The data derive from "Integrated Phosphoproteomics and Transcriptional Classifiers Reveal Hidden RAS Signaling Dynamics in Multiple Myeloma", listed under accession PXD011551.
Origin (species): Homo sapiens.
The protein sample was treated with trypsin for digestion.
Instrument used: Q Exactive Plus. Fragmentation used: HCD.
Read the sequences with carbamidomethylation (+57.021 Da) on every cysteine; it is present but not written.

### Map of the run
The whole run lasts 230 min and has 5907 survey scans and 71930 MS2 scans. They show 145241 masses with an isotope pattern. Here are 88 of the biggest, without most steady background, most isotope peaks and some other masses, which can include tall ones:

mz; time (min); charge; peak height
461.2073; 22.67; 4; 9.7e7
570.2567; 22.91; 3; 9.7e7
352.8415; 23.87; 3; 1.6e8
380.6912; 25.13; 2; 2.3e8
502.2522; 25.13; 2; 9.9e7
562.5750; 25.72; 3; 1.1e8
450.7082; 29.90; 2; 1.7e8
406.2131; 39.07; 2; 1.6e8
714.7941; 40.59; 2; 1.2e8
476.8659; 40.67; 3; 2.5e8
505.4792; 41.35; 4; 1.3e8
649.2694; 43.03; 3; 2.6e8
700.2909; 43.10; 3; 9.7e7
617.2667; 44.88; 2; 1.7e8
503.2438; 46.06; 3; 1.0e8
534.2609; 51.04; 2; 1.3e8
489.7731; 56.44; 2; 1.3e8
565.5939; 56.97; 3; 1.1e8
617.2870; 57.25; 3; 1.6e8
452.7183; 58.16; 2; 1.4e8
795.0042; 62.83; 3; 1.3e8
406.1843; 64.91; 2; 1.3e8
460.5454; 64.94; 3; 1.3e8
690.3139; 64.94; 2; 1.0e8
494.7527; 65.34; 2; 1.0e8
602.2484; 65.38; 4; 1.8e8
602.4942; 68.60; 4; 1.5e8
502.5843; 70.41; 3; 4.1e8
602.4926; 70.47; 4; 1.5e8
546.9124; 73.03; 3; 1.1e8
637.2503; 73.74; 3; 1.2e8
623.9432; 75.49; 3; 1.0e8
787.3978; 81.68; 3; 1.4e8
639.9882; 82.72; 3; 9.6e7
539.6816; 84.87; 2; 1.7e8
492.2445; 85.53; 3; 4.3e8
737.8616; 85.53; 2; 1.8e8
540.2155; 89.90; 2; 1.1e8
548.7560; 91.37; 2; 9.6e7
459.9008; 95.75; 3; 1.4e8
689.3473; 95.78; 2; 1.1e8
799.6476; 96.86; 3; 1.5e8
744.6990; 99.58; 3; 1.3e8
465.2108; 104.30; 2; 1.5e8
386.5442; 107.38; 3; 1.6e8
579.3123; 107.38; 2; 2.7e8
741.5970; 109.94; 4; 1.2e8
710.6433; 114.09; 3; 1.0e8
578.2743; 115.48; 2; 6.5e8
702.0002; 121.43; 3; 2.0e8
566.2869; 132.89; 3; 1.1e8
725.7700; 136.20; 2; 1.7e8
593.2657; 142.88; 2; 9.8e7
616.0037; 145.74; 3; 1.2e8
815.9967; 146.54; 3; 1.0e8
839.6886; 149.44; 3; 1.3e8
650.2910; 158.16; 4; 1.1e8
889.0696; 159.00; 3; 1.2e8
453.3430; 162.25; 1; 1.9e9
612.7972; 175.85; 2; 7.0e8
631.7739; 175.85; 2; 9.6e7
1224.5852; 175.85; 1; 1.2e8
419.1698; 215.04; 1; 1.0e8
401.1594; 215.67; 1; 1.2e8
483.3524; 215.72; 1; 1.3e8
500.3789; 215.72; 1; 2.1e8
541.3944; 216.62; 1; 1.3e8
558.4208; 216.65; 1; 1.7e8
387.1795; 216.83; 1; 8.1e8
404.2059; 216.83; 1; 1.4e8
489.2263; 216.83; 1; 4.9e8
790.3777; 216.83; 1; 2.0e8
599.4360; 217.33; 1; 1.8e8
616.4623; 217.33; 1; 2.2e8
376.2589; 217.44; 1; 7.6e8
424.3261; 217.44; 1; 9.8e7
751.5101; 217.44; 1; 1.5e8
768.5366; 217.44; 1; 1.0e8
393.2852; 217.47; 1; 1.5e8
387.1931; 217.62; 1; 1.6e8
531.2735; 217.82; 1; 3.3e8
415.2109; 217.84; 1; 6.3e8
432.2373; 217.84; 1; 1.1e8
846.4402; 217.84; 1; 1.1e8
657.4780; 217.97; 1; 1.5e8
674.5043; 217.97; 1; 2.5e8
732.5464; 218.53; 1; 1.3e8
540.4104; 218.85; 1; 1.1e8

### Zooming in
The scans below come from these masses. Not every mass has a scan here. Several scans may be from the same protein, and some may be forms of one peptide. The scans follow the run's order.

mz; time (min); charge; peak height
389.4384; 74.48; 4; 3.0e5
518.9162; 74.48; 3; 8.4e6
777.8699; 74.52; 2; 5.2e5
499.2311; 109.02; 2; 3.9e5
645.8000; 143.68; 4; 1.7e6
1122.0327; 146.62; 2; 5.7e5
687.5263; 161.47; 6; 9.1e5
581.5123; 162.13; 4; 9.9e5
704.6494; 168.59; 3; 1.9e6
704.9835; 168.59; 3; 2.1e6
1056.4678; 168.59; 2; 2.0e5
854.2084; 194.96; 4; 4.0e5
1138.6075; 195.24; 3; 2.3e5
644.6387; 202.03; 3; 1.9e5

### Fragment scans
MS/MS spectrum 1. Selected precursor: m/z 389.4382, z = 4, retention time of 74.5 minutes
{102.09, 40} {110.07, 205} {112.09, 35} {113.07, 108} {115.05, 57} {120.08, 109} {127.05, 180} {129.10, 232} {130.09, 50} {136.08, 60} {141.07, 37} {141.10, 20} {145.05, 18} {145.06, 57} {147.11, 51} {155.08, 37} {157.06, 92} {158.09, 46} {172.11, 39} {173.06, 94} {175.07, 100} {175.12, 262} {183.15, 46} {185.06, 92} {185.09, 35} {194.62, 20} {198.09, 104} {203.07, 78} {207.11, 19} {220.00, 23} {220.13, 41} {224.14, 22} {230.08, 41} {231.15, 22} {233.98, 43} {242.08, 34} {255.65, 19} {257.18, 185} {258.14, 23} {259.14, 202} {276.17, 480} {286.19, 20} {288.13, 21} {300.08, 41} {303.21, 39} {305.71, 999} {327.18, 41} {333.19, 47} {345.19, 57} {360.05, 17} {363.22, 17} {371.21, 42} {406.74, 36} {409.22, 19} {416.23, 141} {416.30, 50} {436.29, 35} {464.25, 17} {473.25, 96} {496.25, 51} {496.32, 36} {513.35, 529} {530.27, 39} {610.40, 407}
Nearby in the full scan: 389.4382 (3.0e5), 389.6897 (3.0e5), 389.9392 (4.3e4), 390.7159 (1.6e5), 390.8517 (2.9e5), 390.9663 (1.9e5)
Top hit: KFS[Phospho]AGGDSDPPLKR - confident, 99%
From: Zinc finger CCCH domain-containing protein 11A (ZC3H11A, O75152)
Matched peaks: 175.12 [y1 +R] | 303.21 [y2 +K] | 416.30 [y3 +L] | 513.35 [y4 +P] | 257.18 [y4^2] | 610.40 [y5 +P] | 305.71 [y5^2] | 363.22 [y6^2 +D] | 406.74 [y7^2 +S] | 464.25 [y8^2 +D] | 276.17 [b2 +KF] | 158.09 [y1-NH3] | 286.19 [y2-NH3] | 496.32 [y4-NH3] | 259.14 [b2-NH3] | 345.19 [b3-H3PO4] | 416.23 [b4-H3PO4] | 473.25 [b5-H3PO4] | 530.27 [b6-H3PO4] | 115.05 [int(GG)] | 145.06 [int(GD-CO)] | 173.06 [int(GD)] | 175.07 [int(DS-CO)] | 185.06 [int(DS-H2O)] | 203.07 [int(DS)] | 230.08 [int(GGD)] | 436.29 [int(PPLK)] | 112.09 [imm. R-NH3] | 120.08 [imm. F]

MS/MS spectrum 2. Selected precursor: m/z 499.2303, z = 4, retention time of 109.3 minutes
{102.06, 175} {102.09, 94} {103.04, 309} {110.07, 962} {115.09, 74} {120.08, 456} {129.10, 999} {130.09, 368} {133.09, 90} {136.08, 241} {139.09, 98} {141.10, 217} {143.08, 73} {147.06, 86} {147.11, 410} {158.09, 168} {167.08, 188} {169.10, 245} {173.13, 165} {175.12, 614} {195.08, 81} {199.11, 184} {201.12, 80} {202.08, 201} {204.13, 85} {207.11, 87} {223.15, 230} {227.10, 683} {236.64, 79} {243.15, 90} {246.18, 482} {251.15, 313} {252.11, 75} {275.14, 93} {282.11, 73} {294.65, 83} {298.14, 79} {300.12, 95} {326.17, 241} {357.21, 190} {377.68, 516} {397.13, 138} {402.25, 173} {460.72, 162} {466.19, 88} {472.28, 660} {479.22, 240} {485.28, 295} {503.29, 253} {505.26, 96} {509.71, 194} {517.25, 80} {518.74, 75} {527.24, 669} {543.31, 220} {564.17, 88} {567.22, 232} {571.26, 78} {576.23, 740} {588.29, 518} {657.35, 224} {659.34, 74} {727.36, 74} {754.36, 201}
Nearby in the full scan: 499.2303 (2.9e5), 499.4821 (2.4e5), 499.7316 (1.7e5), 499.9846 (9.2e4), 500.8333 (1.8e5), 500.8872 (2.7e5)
Top hit: HLEHAPS[Phospho]PSDVSNAPEVK - fairly confident, 95%
From: Lysine-specific demethylase 3A (KDM3A, Q9Y4C1)
Matched peaks: 147.11 [y1 +K] | 246.18 [y2 +V] | 472.28 [y4 +PE] | 236.64 [y4^2] | 543.31 [y5 +A] | 657.35 [y6 +N] | 251.15 [b2 +HL] | 517.25 [b4 +EH] | 588.29 [b5 +A] | 294.65 [b5^2] | 576.23 [b10^2] | 129.10 [y1-H2O] | 130.09 [y1-NH3] | 357.21 [y3-H2O] | 727.36 [y7-NH3] | 754.36 [b7-H3PO4] | 377.68 [b7-H3PO4^2] | 466.19 [b8-H2O^2] | 509.71 [b9-H2O^2] | 527.24 [b10-H3PO4^2] | 567.22 [b10-H2O^2] | 223.15 [a2] | 141.10 [int(AP-CO)] | 169.10 [int(AP)] | 199.11 [int(PE-CO)] | 202.08 [int(SN)] | 227.10 [int(PE)] | 282.11 [int(PSD-H2O)] | 298.14 [int(APE)] | 300.12 [int(PSD)] | 326.17 [int(PEV)] | 564.17 [int(PS[Phospho]PSD)] | 102.06 [imm. E] | 110.07 [imm. H]

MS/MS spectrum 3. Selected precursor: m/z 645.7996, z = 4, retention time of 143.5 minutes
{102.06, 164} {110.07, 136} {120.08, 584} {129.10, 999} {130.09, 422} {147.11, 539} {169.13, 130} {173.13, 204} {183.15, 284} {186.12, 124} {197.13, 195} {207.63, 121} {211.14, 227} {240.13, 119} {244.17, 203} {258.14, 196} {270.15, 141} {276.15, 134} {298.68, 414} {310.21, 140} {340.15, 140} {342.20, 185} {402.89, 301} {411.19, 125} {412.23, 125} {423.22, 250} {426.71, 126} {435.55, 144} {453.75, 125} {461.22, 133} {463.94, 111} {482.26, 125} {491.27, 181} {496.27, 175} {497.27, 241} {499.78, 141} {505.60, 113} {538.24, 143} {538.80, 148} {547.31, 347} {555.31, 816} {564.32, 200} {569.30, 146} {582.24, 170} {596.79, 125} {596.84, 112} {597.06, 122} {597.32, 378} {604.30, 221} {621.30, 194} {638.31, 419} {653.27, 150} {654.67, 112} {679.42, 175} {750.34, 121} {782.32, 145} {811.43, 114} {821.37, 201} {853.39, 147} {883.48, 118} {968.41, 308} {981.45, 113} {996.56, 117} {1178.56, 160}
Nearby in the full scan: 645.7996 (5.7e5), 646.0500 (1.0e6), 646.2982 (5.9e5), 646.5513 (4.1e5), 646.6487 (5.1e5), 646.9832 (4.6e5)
Top hit: TRRLS[Phospho]SAS[Phospho]TGKPPLSVEDDFEK - tentative, 60% / TRRLS[Phospho]SAST[Phospho]GKPPLSVEDDFEK - doubtful, 20% / TRRLSS[Phospho]AS[Phospho]TGKPPLSVEDDFEK - doubtful, 10% / T[Phospho]RRLSSAS[Phospho]TGKPPLSVEDDFEK - doubtful, 5%
These differ only in where the modification sits.
From: Zinc finger CCCH domain-containing protein 11A (ZC3H11A, O75152) (or a close relative)
Matched peaks, assuming the first: 147.11 [y1 +K] | 276.15 [y2 +E] | 423.22 [y3 +F] | 538.24 [y4 +D] | 653.27 [y5 +D] | 782.32 [y6 +E] | 968.41 [y8 +SV] | 1178.56 [y10 +PL] | 638.31 [y11^2 +P] | 207.63 [b3^2 +TRR] | 426.71 [b7^2] | 750.34 [b13^2] | 129.10 [y1-H2O] | 130.09 [y1-NH3] | 258.14 [y2-H2O] | 298.68 [b5-H3PO4^2] | 342.20 [b6-H3PO4^2] | 461.22 [b8-H3PO4^2] | 604.30 [b11-H3PO4^2] | 621.30 [precursor-H3PO4^4] | 102.06 [imm. E] | 120.08 [imm. F]

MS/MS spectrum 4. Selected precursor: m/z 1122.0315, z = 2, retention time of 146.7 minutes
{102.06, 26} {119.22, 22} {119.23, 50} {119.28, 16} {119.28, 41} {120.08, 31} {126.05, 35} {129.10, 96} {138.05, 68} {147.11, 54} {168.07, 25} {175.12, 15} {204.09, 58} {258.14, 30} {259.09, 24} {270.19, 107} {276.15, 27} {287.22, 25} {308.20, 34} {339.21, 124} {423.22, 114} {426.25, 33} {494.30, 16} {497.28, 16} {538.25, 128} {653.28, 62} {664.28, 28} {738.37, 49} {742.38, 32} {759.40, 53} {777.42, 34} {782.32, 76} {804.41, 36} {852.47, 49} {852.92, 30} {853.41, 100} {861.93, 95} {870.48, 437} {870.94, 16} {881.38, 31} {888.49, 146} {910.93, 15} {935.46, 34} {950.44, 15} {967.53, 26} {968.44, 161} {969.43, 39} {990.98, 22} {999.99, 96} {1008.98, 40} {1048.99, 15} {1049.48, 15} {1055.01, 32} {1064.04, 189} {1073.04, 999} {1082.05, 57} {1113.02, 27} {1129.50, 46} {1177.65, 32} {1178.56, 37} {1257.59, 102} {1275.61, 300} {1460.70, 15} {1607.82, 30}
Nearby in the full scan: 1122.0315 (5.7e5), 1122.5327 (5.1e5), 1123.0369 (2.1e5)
Top hit: RLS[Phospho]SASTGKPPLSVEDDFEK - leaning, 70% / RLSS[Phospho]ASTGKPPLSVEDDFEK - doubtful, 25%
These differ only in where the modification sits.
From: Zinc finger CCCH domain-containing protein 11A (ZC3H11A, O75152) (or a close relative)
Matched peaks, assuming the first: 147.11 [y1 +K] | 276.15 [y2 +E] | 423.22 [y3 +F] | 538.25 [y4 +D] | 653.28 [y5 +D] | 782.32 [y6 +E] | 881.38 [y7 +V] | 1178.56 [y10 +PLS] | 1275.61 [y11 +P] | 1460.70 [y13 +GK] | 270.19 [b2 +RL] | 968.44 [b9] | 853.41 [b16^2] | 910.93 [b17^2 +D] | 1048.99 [b19^2 +FE] | 129.10 [y1-H2O] | 258.14 [y2-H2O] | 1257.59 [y11-H2O] | 339.21 [b3-H3PO4] | 426.25 [b4-H3PO4] | 497.28 [b5-H3PO4] | 664.28 [b6-H2O] | 742.38 [b8-H3PO4] | 870.48 [b9-H3PO4] | 950.44 [b9-H2O] | 967.53 [b10-H3PO4] | 1177.65 [b12-H3PO4] | 1607.82 [b16-H3PO4] | 804.41 [b16-H3PO4^2] | 861.93 [b17-H3PO4^2] | 935.46 [b18-H3PO4^2] | 999.99 [b19-H3PO4^2] | 1073.04 [precursor-H3PO4^2] | 1113.02 [precursor-H2O^2] | 308.20 [int(PPL)] | 494.30 [int(PPLSV)] | 102.06 [imm. E] | 120.08 [imm. F]

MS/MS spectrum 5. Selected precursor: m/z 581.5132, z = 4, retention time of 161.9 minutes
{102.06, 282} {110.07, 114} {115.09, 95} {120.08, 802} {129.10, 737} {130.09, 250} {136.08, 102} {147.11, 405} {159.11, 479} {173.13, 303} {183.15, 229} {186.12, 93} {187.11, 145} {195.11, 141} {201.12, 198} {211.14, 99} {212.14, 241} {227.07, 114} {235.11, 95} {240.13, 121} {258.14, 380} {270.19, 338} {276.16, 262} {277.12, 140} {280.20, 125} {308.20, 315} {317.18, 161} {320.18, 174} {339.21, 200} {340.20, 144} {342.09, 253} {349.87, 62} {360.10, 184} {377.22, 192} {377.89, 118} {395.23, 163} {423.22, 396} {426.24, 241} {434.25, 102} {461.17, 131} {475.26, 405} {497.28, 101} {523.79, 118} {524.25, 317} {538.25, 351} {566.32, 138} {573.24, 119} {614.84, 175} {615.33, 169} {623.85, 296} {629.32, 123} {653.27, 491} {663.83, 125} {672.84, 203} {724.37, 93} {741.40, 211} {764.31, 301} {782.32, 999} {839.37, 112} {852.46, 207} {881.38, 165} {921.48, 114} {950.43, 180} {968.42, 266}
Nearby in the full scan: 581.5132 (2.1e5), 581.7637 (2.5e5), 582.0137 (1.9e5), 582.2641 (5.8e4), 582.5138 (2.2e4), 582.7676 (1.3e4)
Top hit: RLS[Phospho]SAS[Phospho]TGKPPLSVEDDFEK - tentative, 45% / RLS[Phospho]SAST[Phospho]GKPPLSVEDDFEK - doubtful, 25% / RLSS[Phospho]AS[Phospho]TGKPPLSVEDDFEK - doubtful, 20% / RLSS[Phospho]AST[Phospho]GKPPLSVEDDFEK - doubtful, 10%
These differ only in where the modification sits.
From: Zinc finger CCCH domain-containing protein 11A (ZC3H11A, O75152) (or a close relative)
Matched peaks, assuming the first: 147.11 [y1 +K] | 276.16 [y2 +E] | 423.22 [y3 +F] | 538.25 [y4 +D] | 653.27 [y5 +D] | 782.32 [y6 +E] | 881.38 [y7 +V] | 968.42 [y8 +S] | 270.19 [b2 +RL] | 573.24 [b10^2] | 129.10 [y1-H2O] | 130.09 [y1-NH3] | 258.14 [y2-H2O] | 764.31 [y6-H2O] | 339.21 [b3-H3PO4] | 426.24 [b4-H3PO4] | 497.28 [b5-H3PO4] | 950.43 [b9-H3PO4] | 524.25 [b10-H3PO4^2] | 629.32 [b12-H3PO4^2] | 672.84 [b13-H3PO4^2] | 159.11 [int(SV-CO)] | 173.13 [int(LS-CO)] | 183.15 [int(PL-CO)] | 186.12 [int(GK)] | 187.11 [int(SV)] | 195.11 [int(PP)] | 201.12 [int(LS)] | 211.14 [int(PL)] | 277.12 [int(FE)] | 308.20 [int(PPL)] | 342.09 [int(EDD-H2O)] | 360.10 [int(EDD)] | 395.23 [int(PPLS)] | 102.06 [imm. E] | 120.08 [imm. F]

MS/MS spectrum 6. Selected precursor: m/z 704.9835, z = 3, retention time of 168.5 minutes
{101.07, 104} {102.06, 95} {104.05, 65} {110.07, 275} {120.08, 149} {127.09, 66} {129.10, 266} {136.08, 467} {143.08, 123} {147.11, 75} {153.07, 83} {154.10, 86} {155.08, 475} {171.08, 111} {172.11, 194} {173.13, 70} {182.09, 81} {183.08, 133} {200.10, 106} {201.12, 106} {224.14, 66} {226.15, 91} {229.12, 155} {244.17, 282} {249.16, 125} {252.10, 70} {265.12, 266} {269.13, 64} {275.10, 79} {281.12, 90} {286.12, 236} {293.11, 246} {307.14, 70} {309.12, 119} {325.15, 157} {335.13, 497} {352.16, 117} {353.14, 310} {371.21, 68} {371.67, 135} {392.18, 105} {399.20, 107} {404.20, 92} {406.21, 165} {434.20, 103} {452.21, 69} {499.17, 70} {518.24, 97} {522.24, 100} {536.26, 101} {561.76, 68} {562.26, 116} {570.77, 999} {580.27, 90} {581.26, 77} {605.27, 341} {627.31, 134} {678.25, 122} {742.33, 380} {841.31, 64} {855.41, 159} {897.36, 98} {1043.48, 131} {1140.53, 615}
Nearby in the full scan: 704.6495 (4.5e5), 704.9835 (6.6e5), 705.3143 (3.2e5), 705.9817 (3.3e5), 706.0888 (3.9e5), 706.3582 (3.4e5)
Top hit: QAS[Phospho]TVEYLPGMLHSNCPK via the M+1 peak - leaning, 70% / QAST[Phospho]VEYLPGMLHSNCPK via the M+1 peak - doubtful, 30%
These differ only in where the modification sits.
From: Nonsense-mediated mRNA decay factor SMG8 (SMG8, Q8ND04)
Matched peaks, assuming the first: 147.11 [y1 +K] | 244.17 [y2 +P] | 404.20 [y3 +C] | 518.24 [y4 +N] | 605.27 [y5 +S] | 742.33 [y6 +H] | 371.67 [y6^2] | 855.41 [y7 +L] | 1043.48 [y9 +GM] | 522.24 [y9^2] | 1140.53 [y10 +P] | 570.77 [y10^2] | 627.31 [y11^2 +L] | 200.10 [b2 +QA] | 129.10 [y1-H2O] | 226.15 [y2-H2O] | 561.76 [y10-H2O^2] | 562.26 [y10-NH3^2] | 182.09 [b2-H2O] | 183.08 [b2-NH3] | 269.13 [b3-H3PO4] | 678.25 [b6-H2O] | 841.31 [b7-H2O] | 101.07 [a1] | 172.11 [a2] | 127.09 [int(PG-CO)] | 155.08 [int(PG)] | 173.13 [int(TV-CO)] | 201.12 [int(TV)] | 229.12 [int(VE)] | 265.12 [int(EY-CO)] | 275.10 [int(EY-H2O)] | 286.12 [int(PGM)] | 293.11 [int(EY)] | 392.18 [int(VEY)] | 499.17 [int(HSNC)] | 536.26 [int(PGMLH)] | 102.06 [imm. E] | 104.05 [imm. M] | 110.07 [imm. H] | 136.08 [imm. Y]

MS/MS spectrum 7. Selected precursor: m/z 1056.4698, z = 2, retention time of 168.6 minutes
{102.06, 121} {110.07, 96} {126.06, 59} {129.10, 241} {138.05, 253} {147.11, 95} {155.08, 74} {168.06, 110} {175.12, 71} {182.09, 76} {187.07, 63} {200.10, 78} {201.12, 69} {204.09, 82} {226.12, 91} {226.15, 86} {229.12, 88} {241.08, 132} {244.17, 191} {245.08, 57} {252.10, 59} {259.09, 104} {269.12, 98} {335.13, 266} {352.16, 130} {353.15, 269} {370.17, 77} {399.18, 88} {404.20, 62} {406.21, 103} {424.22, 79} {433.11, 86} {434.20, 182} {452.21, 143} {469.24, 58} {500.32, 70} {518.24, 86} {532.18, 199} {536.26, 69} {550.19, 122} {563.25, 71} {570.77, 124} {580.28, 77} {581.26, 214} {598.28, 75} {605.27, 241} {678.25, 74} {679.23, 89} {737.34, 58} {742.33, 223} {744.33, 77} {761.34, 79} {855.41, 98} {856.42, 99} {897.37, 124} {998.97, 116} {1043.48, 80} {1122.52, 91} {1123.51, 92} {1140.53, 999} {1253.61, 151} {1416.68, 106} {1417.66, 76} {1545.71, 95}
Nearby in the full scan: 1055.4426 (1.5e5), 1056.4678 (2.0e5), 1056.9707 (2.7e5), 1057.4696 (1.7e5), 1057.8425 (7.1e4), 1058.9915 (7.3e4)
Top hit: QAS[Phospho]TVEYLPGMLHSNCPK - leaning, 80% / QAST[Phospho]VEYLPGMLHSNCPK - doubtful, 20%
These differ only in where the modification sits.
From: Nonsense-mediated mRNA decay factor SMG8 (SMG8, Q8ND04)
Matched peaks, assuming the first: 147.11 [y1 +K] | 244.17 [y2 +P] | 404.20 [y3 +C] | 518.24 [y4 +N] | 605.27 [y5 +S] | 742.33 [y6 +H] | 855.41 [y7 +L] | 1043.48 [y9 +GM] | 1140.53 [y10 +P] | 570.77 [y10^2] | 1253.61 [y11 +L] | 1416.68 [y12 +Y] | 1545.71 [y13 +E] | 200.10 [b2 +QA] | 129.10 [y1-H2O] | 226.15 [y2-H2O] | 1122.52 [y10-H2O] | 1123.51 [y10-NH3] | 182.09 [b2-H2O] | 269.12 [b3-H3PO4] | 370.17 [b4-H3PO4] | 469.24 [b5-H3PO4] | 550.19 [b5-NH3] | 598.28 [b6-H3PO4] | 678.25 [b6-H2O] | 679.23 [b6-NH3] | 761.34 [b7-H3PO4] | 155.08 [int(PG)] | 201.12 [int(TV)] | 229.12 [int(VE)] | 536.26 [int(PGMLH)] | 102.06 [imm. E] | 110.07 [imm. H] | 856.42 [y7 iso1]

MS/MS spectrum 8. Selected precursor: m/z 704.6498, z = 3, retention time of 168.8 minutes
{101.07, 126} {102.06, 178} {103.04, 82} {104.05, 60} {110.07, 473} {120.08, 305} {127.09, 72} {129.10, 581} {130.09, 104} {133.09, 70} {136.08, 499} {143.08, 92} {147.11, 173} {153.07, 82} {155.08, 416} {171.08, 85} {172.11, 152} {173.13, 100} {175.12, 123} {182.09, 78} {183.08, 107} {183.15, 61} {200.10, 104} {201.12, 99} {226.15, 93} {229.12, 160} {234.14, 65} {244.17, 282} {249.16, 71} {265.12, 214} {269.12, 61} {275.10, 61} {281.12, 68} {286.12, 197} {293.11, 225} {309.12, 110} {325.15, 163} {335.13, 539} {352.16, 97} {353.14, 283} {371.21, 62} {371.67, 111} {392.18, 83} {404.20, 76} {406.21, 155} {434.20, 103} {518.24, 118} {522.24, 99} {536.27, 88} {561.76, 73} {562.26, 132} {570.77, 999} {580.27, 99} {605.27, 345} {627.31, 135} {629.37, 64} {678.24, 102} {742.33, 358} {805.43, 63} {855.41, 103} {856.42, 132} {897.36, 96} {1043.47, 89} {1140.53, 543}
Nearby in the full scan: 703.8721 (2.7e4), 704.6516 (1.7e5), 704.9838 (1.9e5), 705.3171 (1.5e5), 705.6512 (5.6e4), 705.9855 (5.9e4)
Top hit: QAS[Phospho]TVEYLPGMLHSNCPK - tentative, 60% / QAST[Phospho]VEYLPGMLHSNCPK - doubtful, 35%
These differ only in where the modification sits.
From: Nonsense-mediated mRNA decay factor SMG8 (SMG8, Q8ND04)
Matched peaks, assuming the first: 147.11 [y1 +K] | 244.17 [y2 +P] | 404.20 [y3 +C] | 518.24 [y4 +N] | 605.27 [y5 +S] | 742.33 [y6 +H] | 371.67 [y6^2] | 855.41 [y7 +L] | 1043.47 [y9 +GM] | 522.24 [y9^2] | 1140.53 [y10 +P] | 570.77 [y10^2] | 627.31 [y11^2 +L] | 200.10 [b2 +QA] | 129.10 [y1-H2O] | 130.09 [y1-NH3] | 226.15 [y2-H2O] | 561.76 [y10-H2O^2] | 562.26 [y10-NH3^2] | 182.09 [b2-H2O] | 183.08 [b2-NH3] | 269.12 [b3-H3PO4] | 678.24 [b6-H2O] | 101.07 [a1] | 172.11 [a2] | 127.09 [int(PG-CO)] | 155.08 [int(PG)] | 173.13 [int(TV-CO)] | 201.12 [int(TV)] | 229.12 [int(VE)] | 265.12 [int(EY-CO)] | 275.10 [int(EY-H2O)] | 286.12 [int(PGM)] | 293.11 [int(EY)] | 392.18 [int(VEY)] | 536.27 [int(PGMLH)] | 102.06 [imm. E] | 104.05 [imm. M] | 110.07 [imm. H] | 136.08 [imm. Y]

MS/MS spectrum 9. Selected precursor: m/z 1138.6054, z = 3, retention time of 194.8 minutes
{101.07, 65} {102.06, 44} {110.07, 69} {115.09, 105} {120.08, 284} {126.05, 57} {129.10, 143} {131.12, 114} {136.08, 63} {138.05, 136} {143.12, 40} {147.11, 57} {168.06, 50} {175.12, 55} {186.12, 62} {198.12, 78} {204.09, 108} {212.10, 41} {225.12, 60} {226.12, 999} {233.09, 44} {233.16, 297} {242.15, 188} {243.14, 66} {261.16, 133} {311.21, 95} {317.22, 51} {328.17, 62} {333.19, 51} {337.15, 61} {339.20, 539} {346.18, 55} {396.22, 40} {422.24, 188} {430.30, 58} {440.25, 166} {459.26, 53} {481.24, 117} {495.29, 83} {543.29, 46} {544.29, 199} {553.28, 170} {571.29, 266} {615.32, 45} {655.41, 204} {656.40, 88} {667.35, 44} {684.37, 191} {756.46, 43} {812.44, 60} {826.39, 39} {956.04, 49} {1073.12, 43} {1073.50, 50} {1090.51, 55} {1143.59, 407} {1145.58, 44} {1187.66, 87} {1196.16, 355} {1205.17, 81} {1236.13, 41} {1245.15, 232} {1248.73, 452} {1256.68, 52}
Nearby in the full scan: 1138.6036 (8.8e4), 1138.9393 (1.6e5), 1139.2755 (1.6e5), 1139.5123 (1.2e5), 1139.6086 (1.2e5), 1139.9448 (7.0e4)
Top hit: LQPQITMIPPSAQPPRTQT[Phospho]PPLGQTPQLGLK - leaning, 75% / LQPQITMIPPSAQPPRT[Phospho]QTPPLGQTPQLGLK - doubtful, 15%
These differ only in where the modification sits.
From: Eukaryotic translation initiation factor 4 gamma 2 (EIF4G2, P78344)
Matched peaks, assuming the first: 147.11 [y1 +K] | 317.22 [y3 +GL] | 430.30 [y4 +L] | 655.41 [y6 +PQ] | 756.46 [y7 +T] | 1248.73 [y12] | 1245.15 [y23^2] | 242.15 [b2 +LQ] | 339.20 [b3 +P] | 812.44 [b7] | 129.10 [y1-H2O] | 956.04 [y18-H3PO4^2] | 1196.16 [y23-H3PO4^2] | 1236.13 [y23-H2O^2] | 225.12 [b2-NH3] | 311.21 [a3] | 328.17 [int(ITM-H2O)] | 346.18 [int(ITM)] | 396.22 [int(PLGQ)] | 440.25 [int(PQIT)] | 459.26 [int(ITMI)] | 481.24 [int(PPSAQ)] | 571.29 [int(PQITM)] | 684.37 [int(PQITMI)] | 101.07 [imm. Q]

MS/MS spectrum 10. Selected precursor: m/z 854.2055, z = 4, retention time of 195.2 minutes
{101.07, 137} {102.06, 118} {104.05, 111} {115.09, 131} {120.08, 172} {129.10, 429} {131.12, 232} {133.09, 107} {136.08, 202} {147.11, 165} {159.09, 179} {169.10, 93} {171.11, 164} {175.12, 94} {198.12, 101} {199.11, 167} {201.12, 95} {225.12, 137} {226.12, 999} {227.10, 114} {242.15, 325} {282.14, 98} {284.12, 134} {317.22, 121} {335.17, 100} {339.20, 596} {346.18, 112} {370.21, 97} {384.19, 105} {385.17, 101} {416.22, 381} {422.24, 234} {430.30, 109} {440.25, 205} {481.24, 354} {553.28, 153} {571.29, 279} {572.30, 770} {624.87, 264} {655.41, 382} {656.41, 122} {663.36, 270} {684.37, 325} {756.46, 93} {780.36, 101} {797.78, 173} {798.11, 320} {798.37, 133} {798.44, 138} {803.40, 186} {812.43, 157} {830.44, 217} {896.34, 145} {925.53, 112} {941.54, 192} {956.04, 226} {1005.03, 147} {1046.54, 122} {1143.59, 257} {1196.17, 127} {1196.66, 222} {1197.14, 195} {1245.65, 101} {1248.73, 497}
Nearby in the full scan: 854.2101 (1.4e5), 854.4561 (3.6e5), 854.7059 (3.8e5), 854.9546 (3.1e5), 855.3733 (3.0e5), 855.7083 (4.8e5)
Top hit: LQPQITMIPPSAQPPRTQT[Phospho]PPLGQTPQLGLK - leaning, 65% / LQPQITMIPPSAQPPRT[Phospho]QTPPLGQTPQLGLK - doubtful, 25%
These differ only in where the modification sits.
From: Eukaryotic translation initiation factor 4 gamma 2 (EIF4G2, P78344)
Matched peaks, assuming the first: 147.11 [y1 +K] | 317.22 [y3 +GL] | 430.30 [y4 +L] | 655.41 [y6 +PQ] | 756.46 [y7 +T] | 941.54 [y9 +GQ] | 1248.73 [y12 +PPL] | 624.87 [y12^2] | 1005.03 [y18^2] | 830.44 [y23^3] | 242.15 [b2 +LQ] | 339.20 [b3 +P] | 812.43 [b7] | 925.53 [b8 +I] | 129.10 [y1-H2O] | 956.04 [y18-H3PO4^2] | 1196.17 [y23-H3PO4^2] | 225.12 [b2-NH3] | 282.14 [int(PPS)] | 346.18 [int(ITM)] | 384.19 [int(PSAQ)] | 440.25 [int(PQIT)] | 481.24 [int(PPSAQ)] | 571.29 [int(PQITM)] | 684.37 [int(PQITMI)] | 101.07 [imm. Q] | 104.05 [imm. M]

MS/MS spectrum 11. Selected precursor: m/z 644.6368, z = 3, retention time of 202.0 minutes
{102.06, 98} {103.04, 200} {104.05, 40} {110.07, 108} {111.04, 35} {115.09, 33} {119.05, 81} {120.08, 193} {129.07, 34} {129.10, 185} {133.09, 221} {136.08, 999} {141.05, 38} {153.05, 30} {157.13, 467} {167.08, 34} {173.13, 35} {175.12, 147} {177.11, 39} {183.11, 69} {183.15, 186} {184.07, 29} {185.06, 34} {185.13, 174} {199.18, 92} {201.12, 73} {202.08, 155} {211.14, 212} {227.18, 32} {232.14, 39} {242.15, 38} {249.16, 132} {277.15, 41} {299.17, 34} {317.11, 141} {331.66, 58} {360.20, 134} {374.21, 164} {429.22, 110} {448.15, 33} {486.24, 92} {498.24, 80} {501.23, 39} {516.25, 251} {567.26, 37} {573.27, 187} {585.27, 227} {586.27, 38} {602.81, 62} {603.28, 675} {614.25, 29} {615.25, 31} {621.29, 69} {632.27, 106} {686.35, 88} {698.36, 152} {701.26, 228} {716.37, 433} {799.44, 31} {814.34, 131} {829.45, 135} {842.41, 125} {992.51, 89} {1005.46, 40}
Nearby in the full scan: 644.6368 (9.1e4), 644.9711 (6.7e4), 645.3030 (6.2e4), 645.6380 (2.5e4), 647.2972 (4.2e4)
Top hit: ALNSDMPLYILSSS[Phospho]QGR - fairly confident, 90% / ALNSDMPLYILSS[Phospho]SQGR - doubtful, 10%
These differ only in where the modification sits.
From: Nonsense-mediated mRNA decay factor SMG8 (SMG8, Q8ND04)
Matched peaks, assuming the first: 175.12 [y1 +R] | 232.14 [y2 +G] | 360.20 [y3 +Q] | 701.26 [y6 +SSS[Phospho]] | 814.34 [y7 +L] | 185.13 [b2 +AL] | 299.17 [b3 +N] | 501.23 [b5 +SD] | 632.27 [b6 +M] | 842.41 [b8 +PL] | 1005.46 [b9 +Y] | 429.22 [y4-H3PO4] | 516.25 [y5-H3PO4] | 603.28 [y6-H3PO4] | 716.37 [y7-H3PO4] | 829.45 [y8-H3PO4] | 992.51 [y9-H3PO4] | 157.13 [a2] | 173.13 [int(LS-CO)] | 183.11 [int(LS-H2O)] | 183.15 [int(PL-CO)] | 184.07 [int(NS-H2O)] | 199.18 [int(IL-CO)] | 201.12 [int(LS)] | 202.08 [int(NS)] | 211.14 [int(PL)] | 227.18 [int(IL)] | 249.16 [int(LY-CO)] | 277.15 [int(LY)] | 317.11 [int(NSD)] | 374.21 [int(PLY)] | 448.15 [int(NSDM)] | 104.05 [imm. M] | 136.08 [imm. Y]

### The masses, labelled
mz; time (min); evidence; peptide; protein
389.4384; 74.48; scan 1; KFS[Phospho]AGGDSDPPLKR; ZC3H11A
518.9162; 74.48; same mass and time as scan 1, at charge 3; KFS[Phospho]AGGDSDPPLKR; ZC3H11A
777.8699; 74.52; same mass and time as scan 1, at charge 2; KFS[Phospho]AGGDSDPPLKR; ZC3H11A
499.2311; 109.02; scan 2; HLEHAPS[Phospho]PSDVSNAPEVK; KDM3A
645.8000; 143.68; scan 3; TRRLS[Phospho]SAS[Phospho]TGKPPLSVEDDFEK (site uncertain); ZC3H11A (or a close relative)
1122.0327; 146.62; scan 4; RLS[Phospho]SASTGKPPLSVEDDFEK (site uncertain); ZC3H11A (or a close relative)
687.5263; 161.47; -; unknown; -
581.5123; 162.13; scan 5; RLS[Phospho]SAS[Phospho]TGKPPLSVEDDFEK (site uncertain); ZC3H11A (or a close relative)
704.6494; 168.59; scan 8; QAS[Phospho]TVEYLPGMLHSNCPK (site uncertain); SMG8
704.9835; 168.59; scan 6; QAS[Phospho]TVEYLPGMLHSNCPK via the M+1 peak (site uncertain); SMG8
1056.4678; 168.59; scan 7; QAS[Phospho]TVEYLPGMLHSNCPK (site uncertain); SMG8
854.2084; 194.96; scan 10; LQPQITMIPPSAQPPRTQT[Phospho]PPLGQTPQLGLK (site uncertain); EIF4G2
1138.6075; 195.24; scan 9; LQPQITMIPPSAQPPRTQT[Phospho]PPLGQTPQLGLK (site uncertain); EIF4G2
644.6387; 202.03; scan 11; ALNSDMPLYILSSS[Phospho]QGR (site uncertain); SMG8

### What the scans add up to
- Scans 1, 3, 4 and 5: 3 peptides of Zinc finger CCCH domain-containing protein 11A (ZC3H11A, O75152). These scans cover residues 288-301 and 754-775 of its 810 residues. 2 of the peptides could also come from a close relative.
- Scans 6, 7, 8 and 11: 2 peptides of Nonsense-mediated mRNA decay factor SMG8 (SMG8, Q8ND04). These scans cover residues 740-757 and 882-898 of its 991 residues.